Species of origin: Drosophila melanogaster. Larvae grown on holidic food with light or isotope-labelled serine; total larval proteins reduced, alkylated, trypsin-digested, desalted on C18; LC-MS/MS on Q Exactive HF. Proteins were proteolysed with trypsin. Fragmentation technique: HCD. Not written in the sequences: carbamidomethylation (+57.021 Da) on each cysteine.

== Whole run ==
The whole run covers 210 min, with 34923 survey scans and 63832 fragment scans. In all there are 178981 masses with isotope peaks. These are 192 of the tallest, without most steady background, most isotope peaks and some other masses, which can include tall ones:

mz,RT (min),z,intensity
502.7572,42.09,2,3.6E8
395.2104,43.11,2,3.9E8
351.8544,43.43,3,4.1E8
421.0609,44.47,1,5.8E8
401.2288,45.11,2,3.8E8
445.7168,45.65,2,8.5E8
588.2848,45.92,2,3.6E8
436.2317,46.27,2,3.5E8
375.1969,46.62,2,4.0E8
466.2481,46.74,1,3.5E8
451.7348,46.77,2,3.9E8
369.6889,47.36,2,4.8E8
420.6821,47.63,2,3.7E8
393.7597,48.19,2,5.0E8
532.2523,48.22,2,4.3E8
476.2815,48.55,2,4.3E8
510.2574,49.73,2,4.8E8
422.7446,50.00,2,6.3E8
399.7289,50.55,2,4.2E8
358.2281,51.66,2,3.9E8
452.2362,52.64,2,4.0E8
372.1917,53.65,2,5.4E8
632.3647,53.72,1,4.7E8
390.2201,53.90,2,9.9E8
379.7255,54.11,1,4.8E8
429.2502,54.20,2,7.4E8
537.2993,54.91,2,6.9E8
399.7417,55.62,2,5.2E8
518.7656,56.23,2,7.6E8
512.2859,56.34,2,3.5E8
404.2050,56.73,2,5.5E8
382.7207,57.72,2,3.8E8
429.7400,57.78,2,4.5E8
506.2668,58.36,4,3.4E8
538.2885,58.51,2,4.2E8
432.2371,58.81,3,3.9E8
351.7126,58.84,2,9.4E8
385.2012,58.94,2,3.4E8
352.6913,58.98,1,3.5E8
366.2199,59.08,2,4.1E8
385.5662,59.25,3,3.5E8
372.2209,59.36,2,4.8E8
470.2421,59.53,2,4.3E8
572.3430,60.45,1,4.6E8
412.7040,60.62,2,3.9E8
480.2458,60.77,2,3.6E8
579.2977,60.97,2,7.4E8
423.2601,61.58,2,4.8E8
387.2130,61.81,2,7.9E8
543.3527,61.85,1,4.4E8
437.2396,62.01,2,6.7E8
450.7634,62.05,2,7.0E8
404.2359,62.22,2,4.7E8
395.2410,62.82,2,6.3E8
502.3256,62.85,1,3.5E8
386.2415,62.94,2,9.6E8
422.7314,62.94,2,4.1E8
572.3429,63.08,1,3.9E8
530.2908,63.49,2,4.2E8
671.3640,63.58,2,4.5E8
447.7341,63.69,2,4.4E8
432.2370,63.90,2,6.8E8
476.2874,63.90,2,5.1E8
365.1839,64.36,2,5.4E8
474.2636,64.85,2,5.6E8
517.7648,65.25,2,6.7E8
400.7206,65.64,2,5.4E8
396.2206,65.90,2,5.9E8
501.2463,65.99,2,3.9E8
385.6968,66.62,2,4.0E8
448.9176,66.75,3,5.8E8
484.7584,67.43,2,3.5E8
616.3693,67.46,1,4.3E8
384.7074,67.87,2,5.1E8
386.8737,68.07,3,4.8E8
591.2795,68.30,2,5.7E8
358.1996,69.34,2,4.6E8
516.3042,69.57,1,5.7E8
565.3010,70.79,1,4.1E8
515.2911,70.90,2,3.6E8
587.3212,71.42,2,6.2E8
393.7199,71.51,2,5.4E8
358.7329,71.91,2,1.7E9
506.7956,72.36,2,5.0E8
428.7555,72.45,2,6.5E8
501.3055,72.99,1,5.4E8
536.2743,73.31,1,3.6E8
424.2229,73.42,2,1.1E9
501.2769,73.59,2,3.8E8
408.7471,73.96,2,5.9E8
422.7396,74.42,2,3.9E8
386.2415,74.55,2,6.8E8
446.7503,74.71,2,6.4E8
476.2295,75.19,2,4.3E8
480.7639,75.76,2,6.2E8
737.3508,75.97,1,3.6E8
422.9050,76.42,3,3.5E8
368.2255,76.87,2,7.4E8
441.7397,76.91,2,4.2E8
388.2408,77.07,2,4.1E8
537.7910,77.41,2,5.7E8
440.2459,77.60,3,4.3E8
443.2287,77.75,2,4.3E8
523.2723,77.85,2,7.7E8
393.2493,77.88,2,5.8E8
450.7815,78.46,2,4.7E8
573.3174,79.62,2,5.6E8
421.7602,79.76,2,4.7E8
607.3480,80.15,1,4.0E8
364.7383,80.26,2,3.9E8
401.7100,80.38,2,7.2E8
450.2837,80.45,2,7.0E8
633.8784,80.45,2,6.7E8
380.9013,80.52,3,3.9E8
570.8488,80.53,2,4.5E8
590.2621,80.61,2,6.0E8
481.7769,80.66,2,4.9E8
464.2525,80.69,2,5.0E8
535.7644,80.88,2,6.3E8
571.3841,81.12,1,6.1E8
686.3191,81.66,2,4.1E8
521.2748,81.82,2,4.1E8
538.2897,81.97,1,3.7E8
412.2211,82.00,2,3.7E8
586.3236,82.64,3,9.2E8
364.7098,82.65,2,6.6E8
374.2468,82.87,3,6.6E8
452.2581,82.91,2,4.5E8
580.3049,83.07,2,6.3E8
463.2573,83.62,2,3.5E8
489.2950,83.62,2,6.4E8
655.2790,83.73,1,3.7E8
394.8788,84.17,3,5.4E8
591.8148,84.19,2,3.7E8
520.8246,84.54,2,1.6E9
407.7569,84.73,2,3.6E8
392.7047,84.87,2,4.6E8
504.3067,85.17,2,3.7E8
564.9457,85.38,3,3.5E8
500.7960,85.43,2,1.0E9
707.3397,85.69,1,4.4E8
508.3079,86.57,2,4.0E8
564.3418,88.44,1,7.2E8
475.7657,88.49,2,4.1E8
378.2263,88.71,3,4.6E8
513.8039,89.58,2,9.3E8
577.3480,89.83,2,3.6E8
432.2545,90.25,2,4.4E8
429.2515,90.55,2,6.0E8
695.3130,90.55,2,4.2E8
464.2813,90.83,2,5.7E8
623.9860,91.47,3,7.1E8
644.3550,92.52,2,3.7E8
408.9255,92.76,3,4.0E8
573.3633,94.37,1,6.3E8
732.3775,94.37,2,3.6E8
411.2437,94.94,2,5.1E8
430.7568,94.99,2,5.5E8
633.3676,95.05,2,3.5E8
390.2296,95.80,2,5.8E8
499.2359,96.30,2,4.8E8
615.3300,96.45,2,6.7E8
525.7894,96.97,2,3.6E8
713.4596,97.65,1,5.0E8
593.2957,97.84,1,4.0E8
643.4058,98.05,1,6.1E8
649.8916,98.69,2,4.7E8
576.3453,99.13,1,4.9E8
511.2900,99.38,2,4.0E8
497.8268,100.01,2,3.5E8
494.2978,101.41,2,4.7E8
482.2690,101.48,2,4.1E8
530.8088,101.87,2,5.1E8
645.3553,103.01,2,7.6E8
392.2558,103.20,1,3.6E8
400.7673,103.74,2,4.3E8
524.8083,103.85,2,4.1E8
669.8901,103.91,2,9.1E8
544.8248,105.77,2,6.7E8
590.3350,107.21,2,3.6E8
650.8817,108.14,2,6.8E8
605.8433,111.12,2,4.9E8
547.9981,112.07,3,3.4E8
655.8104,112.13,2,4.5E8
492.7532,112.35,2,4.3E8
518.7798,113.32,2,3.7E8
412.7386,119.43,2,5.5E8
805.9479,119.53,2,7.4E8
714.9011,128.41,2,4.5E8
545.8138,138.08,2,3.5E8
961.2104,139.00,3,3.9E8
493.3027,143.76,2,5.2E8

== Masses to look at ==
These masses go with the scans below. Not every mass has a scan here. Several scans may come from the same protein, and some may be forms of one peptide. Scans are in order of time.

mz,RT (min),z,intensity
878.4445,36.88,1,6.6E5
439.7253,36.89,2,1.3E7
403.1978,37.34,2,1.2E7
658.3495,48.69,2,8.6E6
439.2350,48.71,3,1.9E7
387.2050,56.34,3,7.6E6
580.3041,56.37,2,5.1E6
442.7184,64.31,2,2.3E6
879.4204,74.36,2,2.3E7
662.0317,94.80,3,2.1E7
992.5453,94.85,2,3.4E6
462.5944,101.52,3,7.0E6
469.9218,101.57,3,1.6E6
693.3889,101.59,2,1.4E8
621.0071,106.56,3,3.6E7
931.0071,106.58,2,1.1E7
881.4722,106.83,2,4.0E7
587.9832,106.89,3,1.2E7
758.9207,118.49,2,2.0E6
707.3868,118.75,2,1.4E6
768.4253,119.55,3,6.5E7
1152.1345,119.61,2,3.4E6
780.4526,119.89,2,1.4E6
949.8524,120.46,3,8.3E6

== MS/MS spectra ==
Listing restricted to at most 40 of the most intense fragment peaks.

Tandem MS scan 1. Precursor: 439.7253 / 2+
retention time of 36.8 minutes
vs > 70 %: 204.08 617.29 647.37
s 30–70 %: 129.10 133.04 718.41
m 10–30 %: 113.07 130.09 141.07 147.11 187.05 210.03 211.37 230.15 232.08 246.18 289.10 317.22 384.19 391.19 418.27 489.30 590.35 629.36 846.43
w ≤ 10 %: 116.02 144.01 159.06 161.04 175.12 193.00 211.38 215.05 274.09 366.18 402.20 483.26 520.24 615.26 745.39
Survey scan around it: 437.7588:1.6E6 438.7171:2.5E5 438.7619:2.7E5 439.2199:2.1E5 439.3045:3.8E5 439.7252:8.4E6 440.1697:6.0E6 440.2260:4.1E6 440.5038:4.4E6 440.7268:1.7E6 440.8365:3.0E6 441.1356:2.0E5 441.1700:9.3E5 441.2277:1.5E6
Candidates:
* CAGTATAVK (near certain)
Ion assignments:
* 204.08 = a2
* 647.37 = y7
* 129.10 = y1-H2O
* 133.04 = a1
* 718.41 = y8
* 147.11 = y1
* 232.08 = b2
* 489.30 = y5
* 130.09 = y1-NH3
* 246.18 = y2
* 418.27 = y4
* 317.22 = y3
* 629.36 = y7-H2O
* 590.35 = y6
* 289.10 = b3
* 615.26 = b7-H2O

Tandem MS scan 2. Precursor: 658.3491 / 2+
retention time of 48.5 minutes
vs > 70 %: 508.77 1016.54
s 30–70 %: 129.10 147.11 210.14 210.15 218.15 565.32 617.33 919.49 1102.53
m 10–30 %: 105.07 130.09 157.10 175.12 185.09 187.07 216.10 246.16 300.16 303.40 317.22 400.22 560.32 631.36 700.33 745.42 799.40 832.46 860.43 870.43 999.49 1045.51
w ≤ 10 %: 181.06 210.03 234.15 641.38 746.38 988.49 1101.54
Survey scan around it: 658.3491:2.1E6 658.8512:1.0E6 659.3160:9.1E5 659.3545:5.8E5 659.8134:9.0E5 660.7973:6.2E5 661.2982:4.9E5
Candidates:
* ADLPSSKGNEVAK (near certain)
Ion assignments:
* 1016.54 = y10
* 508.77 = y10²⁺
* 129.10 = y1-H2O
* 218.15 = y2
* 617.33 = y6
* 919.49 = y9
* 147.11 = y1
* 565.32 = y11²⁺
* 187.07 = b2
* 130.09 = y1-NH3
* 832.46 = y8
* 870.43 = b9
* 745.42 = y7
* 300.16 = b3
* 185.09 = int. PS
* 400.22 = int. PSSK
* 999.49 = b10
* 317.22 = y3
* 157.10 = int. PS-CO

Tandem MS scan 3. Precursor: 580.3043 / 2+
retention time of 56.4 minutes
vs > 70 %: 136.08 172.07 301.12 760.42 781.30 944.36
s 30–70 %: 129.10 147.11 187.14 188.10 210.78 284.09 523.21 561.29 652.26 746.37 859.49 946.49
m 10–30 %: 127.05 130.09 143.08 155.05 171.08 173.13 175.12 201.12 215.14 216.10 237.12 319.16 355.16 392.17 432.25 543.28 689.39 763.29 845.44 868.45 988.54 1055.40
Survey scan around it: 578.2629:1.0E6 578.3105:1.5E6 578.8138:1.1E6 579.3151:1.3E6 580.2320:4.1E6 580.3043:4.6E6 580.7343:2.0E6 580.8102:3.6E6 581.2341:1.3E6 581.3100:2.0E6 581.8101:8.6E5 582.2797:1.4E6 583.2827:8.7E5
Candidates:
* GNEVAKELGDK (near certain)
Ion assignments:
* 760.42 = y7
* 172.07 = b2
* 301.12 = b3
* 129.10 = y1-H2O
* 859.49 = y8
* 561.29 = y5
* 147.11 = y1
* 284.09 = b3-NH3
* 432.25 = y4
* 130.09 = y1-NH3
* 155.05 = b2-NH3
* 689.39 = y6
* 988.54 = y9
* 319.16 = y3
* 543.28 = y5-H2O
Likely also present: NTYEEMCGR, 2+, precursor 580.23. Ions: y1 175.12, b2 216.10, y3 392.17, y4 523.21, y5 652.26, y6 781.30, y7 944.36

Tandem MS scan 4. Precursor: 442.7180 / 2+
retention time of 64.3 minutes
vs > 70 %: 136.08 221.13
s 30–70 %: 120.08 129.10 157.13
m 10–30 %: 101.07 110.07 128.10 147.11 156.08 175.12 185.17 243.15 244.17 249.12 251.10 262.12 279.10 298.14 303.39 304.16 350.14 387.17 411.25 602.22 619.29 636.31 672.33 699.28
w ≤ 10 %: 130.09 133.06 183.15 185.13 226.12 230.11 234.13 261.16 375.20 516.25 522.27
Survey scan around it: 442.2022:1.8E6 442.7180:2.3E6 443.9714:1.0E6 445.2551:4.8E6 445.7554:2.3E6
Candidates:
* TFNFNKN (very likely)
Ion assignments:
* 221.13 = a2
* 120.08 = imm F
* 636.31 = y5
* 243.15 = y2-H2O
* 249.12 = b2
* 619.29 = y5-NH3
* 261.16 = y2
* 522.27 = y4
* 375.20 = y3
* 133.06 = y1

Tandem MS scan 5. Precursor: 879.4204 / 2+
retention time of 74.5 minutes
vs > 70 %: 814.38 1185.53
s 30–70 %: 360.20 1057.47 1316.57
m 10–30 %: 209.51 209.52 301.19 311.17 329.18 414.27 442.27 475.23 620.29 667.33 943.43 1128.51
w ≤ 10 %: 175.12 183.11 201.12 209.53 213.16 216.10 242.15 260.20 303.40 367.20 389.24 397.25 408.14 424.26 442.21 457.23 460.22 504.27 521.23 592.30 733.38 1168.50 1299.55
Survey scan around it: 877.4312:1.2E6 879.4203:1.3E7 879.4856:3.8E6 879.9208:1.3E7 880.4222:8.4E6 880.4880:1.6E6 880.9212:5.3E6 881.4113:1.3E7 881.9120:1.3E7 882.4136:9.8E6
Candidates:
* LSAGLMGANEPNQDGQR (near certain)
Ion assignments:
* 814.38 = y7
* 1185.53 = y11
* 1316.57 = y12
* 360.20 = y3
* 1057.47 = y9
* 329.18 = b4
* 1128.51 = y10
* 311.17 = b4-H2O
* 943.43 = y8
* 414.27 = a5
* 301.19 = a4
* 442.27 = b5
* 475.23 = y4
* 216.10 = int. SAG
* 242.15 = int. AGL
* 175.12 = y1
* 1168.50 = y11-NH3
* 424.26 = b5-H2O
* 183.11 = b2-H2O
* 1299.55 = y12-NH3
* 201.12 = b2

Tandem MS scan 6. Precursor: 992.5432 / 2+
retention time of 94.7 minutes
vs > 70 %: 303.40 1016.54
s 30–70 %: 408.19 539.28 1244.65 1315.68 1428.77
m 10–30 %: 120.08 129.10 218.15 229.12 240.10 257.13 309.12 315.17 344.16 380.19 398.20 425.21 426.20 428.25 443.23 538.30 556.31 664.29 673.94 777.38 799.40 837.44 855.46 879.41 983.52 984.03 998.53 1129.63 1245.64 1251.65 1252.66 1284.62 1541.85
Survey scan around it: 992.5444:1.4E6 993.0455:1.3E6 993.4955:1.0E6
Relative to scan 2, the neutral mass is about 668.39 Da heavier. Shared peaks include scan 2's y2 and y10. Moved by the same mass: that scan's b2 to 855.46 (b9 here).
Candidates:
* QGASVILADLPSSKGNEVAK (very likely)
Ion assignments:
* 1016.54 = y10
* 1315.68 = y13
* 1428.77 = y14
* 1244.65 = y12
* 539.28 = b6-NH3
* 1129.63 = y11
* 426.20 = b5-NH3
* 1541.85 = y15
* 443.23 = b5
* 425.21 = b5-H2O
* 984.03 = p-NH3²⁺
* 855.46 = b9
* 129.10 = y1-H2O
* 218.15 = y2
* 344.16 = b4
* 538.30 = b6-H2O
* 556.31 = b6
* 315.17 = int. GASV
* 257.13 = b3
* 240.10 = b3-NH3
* 428.25 = y4-H2O
* 998.53 = y10-H2O
* 837.44 = b9-H2O
* 229.12 = int. DL

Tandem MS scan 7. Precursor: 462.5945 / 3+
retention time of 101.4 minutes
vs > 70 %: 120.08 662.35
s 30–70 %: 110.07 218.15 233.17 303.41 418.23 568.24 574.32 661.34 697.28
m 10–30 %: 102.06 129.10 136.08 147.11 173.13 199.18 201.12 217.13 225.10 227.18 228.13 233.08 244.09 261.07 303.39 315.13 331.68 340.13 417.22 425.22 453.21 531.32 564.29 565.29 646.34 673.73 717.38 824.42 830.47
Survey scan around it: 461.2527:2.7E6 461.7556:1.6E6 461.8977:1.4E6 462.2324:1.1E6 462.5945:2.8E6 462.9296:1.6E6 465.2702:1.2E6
Compared with scan 6, the neutral mass is about 598.31 Da lighter. Moved by the same mass: that scan's y10 to 418.23 (y4 here), y11 to 531.32 (y5 here), y12 to 646.34 (y6 here), y13 to 717.38 (y7 here), y14 to 830.47 (y8 here).
Candidates:
* QGASVILADLPSSK (very likely)
Ion assignments:
* 418.23 = y4
* 129.10 = y1-H2O
* 147.11 = y1
* 425.22 = b5-H2O
* 531.32 = y5
* 646.34 = y6
* 717.38 = y7
* 830.47 = y8

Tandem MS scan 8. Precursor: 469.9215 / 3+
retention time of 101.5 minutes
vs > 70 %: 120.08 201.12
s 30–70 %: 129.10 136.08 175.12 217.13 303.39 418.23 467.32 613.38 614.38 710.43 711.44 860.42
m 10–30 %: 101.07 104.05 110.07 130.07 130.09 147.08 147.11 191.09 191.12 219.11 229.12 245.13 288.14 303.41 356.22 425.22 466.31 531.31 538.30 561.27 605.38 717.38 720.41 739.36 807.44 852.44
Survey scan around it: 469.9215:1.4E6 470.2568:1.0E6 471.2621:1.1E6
Candidates:
* QGASVILADLPSSK plus a sodium ion in place of a proton (+21.982 Da), site not determined (toss-up)
Ion assignments:
* 129.10 = y1-H2O
* 418.23 = y4
* 860.42 = b9-NH3
* 147.11 = y1
* 739.36 = y7
* 531.31 = y5
* 101.07 = a1
* 130.09 = y1-NH3
* 852.44 = y8
* 538.30 = b6-H2O
* 425.22 = b5-H2O

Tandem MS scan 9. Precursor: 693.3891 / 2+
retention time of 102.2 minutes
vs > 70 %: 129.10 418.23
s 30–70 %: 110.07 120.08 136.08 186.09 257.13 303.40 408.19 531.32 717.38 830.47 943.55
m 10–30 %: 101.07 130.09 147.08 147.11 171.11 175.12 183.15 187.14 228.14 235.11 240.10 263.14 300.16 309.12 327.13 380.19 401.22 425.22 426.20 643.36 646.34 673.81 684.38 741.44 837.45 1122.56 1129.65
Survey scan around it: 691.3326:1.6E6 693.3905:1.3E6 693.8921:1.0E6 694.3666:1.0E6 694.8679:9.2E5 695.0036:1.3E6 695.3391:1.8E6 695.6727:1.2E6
The same neutral mass as scan 7, in a different charge state. The peaks in common include that scan's y1, y4, y5, y6, y7 and y8.
Candidates:
* QGASVILADLPSSK (near certain)
Ion assignments:
* 418.23 = y4
* 129.10 = y1-H2O
* 943.55 = y9
* 830.47 = y8
* 717.38 = y7
* 531.32 = y5
* 257.13 = b3
* 186.09 = b2
* 1129.65 = y11
* 147.11 = y1
* 300.16 = int. LAD
* 426.20 = b5-NH3
* 684.38 = p-H2O²⁺
* 240.10 = b3-NH3
* 101.07 = a1
* 646.34 = y6
* 327.13 = b4-NH3
* 837.45 = b9-H2O
* 425.22 = b5-H2O
* 130.09 = y1-NH3

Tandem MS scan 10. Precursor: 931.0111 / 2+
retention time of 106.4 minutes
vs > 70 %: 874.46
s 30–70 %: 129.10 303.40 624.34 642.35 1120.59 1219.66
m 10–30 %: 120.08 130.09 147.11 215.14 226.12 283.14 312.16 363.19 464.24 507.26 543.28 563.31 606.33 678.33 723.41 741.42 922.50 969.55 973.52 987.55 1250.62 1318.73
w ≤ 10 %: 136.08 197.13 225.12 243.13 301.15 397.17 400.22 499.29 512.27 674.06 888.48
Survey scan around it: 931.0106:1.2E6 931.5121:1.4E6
Candidates:
* ELGDKVVFVPVDVTSEK (very likely)
Ion assignments:
* 874.46 = y8
* 129.10 = y1-H2O
* 1120.59 = y10
* 1219.66 = y11
* 624.34 = b6-H2O
* 642.35 = b6
* 973.52 = y9
* 1318.73 = y12
* 741.42 = b7
* 987.55 = b9
* 563.31 = y5
* 464.24 = y4
* 120.08 = imm F
* 363.19 = y3
* 312.16 = int. PVD
* 543.28 = b5
* 215.14 = a2
* 922.50 = p-NH3²⁺
* 147.11 = y1
* 130.09 = y1-NH3
* 969.55 = b9-H2O
* 678.33 = y6
* 723.41 = b7-H2O
* 197.13 = int. VP
* 397.17 = b4-H2O
* 301.15 = int. GDK
* 400.22 = int. GDKV
* 225.12 = b2-H2O
* 512.27 = int. PVDVT
* 243.13 = b2
* 888.48 = b8

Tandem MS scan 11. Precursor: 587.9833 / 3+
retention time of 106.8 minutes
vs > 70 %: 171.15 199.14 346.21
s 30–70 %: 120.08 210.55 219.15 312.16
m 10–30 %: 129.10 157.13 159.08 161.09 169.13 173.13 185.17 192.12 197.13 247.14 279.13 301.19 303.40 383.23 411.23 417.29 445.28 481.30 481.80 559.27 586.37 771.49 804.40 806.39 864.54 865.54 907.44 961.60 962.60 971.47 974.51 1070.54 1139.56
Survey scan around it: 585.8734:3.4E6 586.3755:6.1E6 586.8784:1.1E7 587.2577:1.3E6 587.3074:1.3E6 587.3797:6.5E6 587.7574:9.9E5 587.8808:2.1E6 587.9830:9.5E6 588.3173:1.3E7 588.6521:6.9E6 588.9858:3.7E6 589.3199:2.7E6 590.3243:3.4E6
Candidates:
* VVFVPVDVTSEKDVSAA (very likely)
Ion assignments:
* 171.15 = a2
* 346.21 = b3
* 199.14 = b2
* 312.16 = int. PVD
* 120.08 = imm F
* 161.09 = y2
* 445.28 = b4
* 411.23 = int. VPVD
* 417.29 = a4
* 806.39 = y8
* 907.44 = y9

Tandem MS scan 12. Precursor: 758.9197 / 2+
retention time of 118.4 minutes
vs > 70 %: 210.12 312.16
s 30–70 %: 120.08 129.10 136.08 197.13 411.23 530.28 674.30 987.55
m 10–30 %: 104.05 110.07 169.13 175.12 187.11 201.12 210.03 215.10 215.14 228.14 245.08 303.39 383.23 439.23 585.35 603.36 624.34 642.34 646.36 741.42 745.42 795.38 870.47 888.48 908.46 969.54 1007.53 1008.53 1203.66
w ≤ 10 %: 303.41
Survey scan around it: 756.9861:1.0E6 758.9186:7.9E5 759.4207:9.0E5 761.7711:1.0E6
Compared with scan 10, the neutral mass is about 344.18 Da lighter. Recurring here: scan 10's b6, b7, b8 and b9. Shifted by that mass: scan 10's y8 to 530.28 (y5 here).
Candidates:
* ELGDKVVFVPVDVT (very likely)
Ion assignments:
* 312.16 = int. PVD
* 120.08 = imm F
* 987.55 = b9
* 530.28 = y5
* 411.23 = int. VPVD
* 969.54 = b9-H2O
* 741.42 = b7
* 888.48 = b8
* 201.12 = y2-H2O
* 870.47 = b8-H2O
* 215.14 = a2
* 624.34 = b6-H2O
* 642.34 = b6

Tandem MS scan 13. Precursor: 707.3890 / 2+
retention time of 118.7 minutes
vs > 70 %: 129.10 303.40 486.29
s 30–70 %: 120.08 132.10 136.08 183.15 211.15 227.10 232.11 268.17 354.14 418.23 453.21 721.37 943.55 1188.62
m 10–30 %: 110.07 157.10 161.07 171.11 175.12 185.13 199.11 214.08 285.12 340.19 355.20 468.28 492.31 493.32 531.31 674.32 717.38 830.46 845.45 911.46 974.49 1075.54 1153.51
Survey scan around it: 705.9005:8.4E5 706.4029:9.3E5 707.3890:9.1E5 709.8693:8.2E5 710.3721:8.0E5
Relative to scan 9, this peptide measures about 28.00 Da heavier. The peaks in common include scan 9's y4, y5, y7, y8 and y9. Shifted by that mass: scan 9's b2 to 214.08, b3 to 285.12.
Candidates:
* [Formyl]-QGASVILADLPSSK (very likely)
Ion assignments:
* 129.10 = y1-H2O
* 418.23 = y4
* 354.14 = b4-H2O
* 453.21 = b5-H2O
* 943.55 = y9
* 214.08 = b2
* 830.46 = y8
* 717.38 = y7
* 531.31 = y5
* 285.12 = b3

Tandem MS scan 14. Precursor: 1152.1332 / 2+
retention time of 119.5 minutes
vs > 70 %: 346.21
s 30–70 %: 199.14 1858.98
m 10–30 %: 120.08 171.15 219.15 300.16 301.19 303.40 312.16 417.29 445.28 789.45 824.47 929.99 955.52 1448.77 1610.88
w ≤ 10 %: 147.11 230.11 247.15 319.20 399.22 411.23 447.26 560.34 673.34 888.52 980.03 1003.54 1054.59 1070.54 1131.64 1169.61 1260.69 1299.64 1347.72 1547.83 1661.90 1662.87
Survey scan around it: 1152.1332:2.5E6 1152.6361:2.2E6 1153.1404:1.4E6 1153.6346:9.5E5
Against scan 11, this peptide measures about 541.32 Da heavier. Shared peaks include scan 11's b2, b3 and b4. Moved by the same mass: that scan's y8 to 1347.72 (y13 here), y9 to 1448.77 (y14 here).
Candidates:
* VVFVPVDVTSEKDVSAALQTAK (near certain)
Ion assignments:
* 346.21 = b3
* 199.14 = b2
* 1858.98 = y18
* 929.99 = y18²⁺
* 219.15 = int. VF-CO
* 120.08 = imm F
* 1448.77 = y14
* 417.29 = a4
* 171.15 = a2
* 445.28 = b4
* 789.45 = y8
* 312.16 = int. PVD
* 888.52 = y9
* 1347.72 = y13
* 1131.64 = y11
* 319.20 = y3
* 1003.54 = y10
* 411.23 = int. VPVD
* 247.15 = int. VF
* 230.11 = int. QT
* 447.26 = y4
* 1662.87 = y16
* 560.34 = y5
* 1260.69 = y12
* 1547.83 = y15
* 147.11 = y1

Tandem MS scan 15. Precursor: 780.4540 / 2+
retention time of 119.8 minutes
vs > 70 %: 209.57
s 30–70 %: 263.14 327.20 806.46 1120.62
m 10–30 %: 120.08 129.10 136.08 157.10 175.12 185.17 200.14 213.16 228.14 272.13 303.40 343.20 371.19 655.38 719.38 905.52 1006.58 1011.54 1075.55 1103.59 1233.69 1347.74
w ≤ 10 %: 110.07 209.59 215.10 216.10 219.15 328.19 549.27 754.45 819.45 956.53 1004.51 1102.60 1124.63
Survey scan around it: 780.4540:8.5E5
Candidates:
* VININTVGTFNVIR (near certain)
Ion assignments:
* 1120.62 = y10
* 806.46 = y7
* 327.20 = b3
* 905.52 = y8
* 185.17 = a2
* 213.16 = b2
* 200.14 = int. IN-CO
* 120.08 = imm F
* 228.14 = int. IN
* 1006.58 = y9
* 129.10 = int. VG-CO
* 175.12 = y1
* 1347.74 = y12
* 1233.69 = y11
* 157.10 = int. VG
* 655.38 = b6
* 1103.59 = y10-NH3
* 216.10 = int. NT
* 754.45 = b7
* 1102.60 = y10-H2O

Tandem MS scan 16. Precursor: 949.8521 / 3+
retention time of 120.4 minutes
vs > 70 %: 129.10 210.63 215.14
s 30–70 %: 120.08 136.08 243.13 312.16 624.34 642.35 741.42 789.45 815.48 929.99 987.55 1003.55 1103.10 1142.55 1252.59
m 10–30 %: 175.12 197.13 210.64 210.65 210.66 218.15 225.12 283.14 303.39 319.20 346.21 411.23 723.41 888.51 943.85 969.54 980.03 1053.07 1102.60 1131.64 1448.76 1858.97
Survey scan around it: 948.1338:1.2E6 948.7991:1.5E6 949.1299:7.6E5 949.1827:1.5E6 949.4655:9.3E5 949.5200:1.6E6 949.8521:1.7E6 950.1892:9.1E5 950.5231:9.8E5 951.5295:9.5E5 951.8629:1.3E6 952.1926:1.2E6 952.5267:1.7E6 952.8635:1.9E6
Candidates:
* ELGDKVVFVPVDVTSEKDVSAALQTAK as its M+2 isotope (very likely)
Ion assignments:
* 129.10 = y1-H2O
* 215.14 = a2
* 987.55 = b9
* 642.35 = b6
* 929.99 = y18²⁺
* 624.34 = b6-H2O
* 243.13 = b2
* 1003.55 = y10
* 312.16 = int. PVD
* 120.08 = imm F
* 1103.10 = y21²⁺ M+1
* 789.45 = y8
* 741.42 = b7
* 969.54 = b9-H2O
* 1131.64 = y11
* 1053.07 = y20²⁺
* 888.51 = y9
* 319.20 = y3
* 225.12 = b2-H2O
* 197.13 = int. VP
* 346.21 = int. VVF
* 723.41 = b7-H2O
* 1102.60 = y21²⁺
* 411.23 = int. VPVD
* 218.15 = y2
* 1858.97 = y18
* 1448.76 = y14

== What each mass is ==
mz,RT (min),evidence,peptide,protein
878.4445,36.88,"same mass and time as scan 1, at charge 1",CAGTATAVK,scu
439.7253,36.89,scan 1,CAGTATAVK,scu
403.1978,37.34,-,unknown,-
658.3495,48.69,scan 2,ADLPSSKGNEVAK,scu
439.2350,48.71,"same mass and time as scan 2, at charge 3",ADLPSSKGNEVAK,scu
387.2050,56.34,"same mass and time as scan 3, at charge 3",GNEVAKELGDK,scu
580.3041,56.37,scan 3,GNEVAKELGDK,scu
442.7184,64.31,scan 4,TFNFNKN,scu
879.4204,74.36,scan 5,LSAGLMGANEPNQDGQR,scu
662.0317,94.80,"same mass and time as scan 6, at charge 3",QGASVILADLPSSKGNEVAK,scu
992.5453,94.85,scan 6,QGASVILADLPSSKGNEVAK,scu
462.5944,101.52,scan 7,QGASVILADLPSSK,scu
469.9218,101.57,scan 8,QGASVILADLPSSK with a sodium ion in place of a proton (+21.982 Da); the site is not settled (only a guess),"scu, if the peptide is right"
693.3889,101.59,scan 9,QGASVILADLPSSK,scu
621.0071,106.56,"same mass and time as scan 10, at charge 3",ELGDKVVFVPVDVTSEK,scu
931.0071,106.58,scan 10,ELGDKVVFVPVDVTSEK,scu
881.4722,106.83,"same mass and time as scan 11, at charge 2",VVFVPVDVTSEKDVSAA,scu
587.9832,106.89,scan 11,VVFVPVDVTSEKDVSAA,scu
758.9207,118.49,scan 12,ELGDKVVFVPVDVT,scu
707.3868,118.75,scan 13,[Formyl]-QGASVILADLPSSK,scu
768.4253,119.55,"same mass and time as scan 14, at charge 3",VVFVPVDVTSEKDVSAALQTAK,scu
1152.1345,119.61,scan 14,VVFVPVDVTSEKDVSAALQTAK,scu
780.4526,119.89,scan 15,VININTVGTFNVIR,scu
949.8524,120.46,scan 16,ELGDKVVFVPVDVTSEKDVSAALQTAK as its M+2 isotope,scu

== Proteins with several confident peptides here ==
- Scans 1, 2, 3, 4, 5, 6, 7, 9, 10, 11, 12, 13, 14, 15 and 16: 13 peptides of 3-hydroxyacyl-CoA dehydrogenase type-2 (scu, O18404). These scans cover residues 27-73, 85-100 and 111-141 of its 255 residues. Scan 8 may belong here too.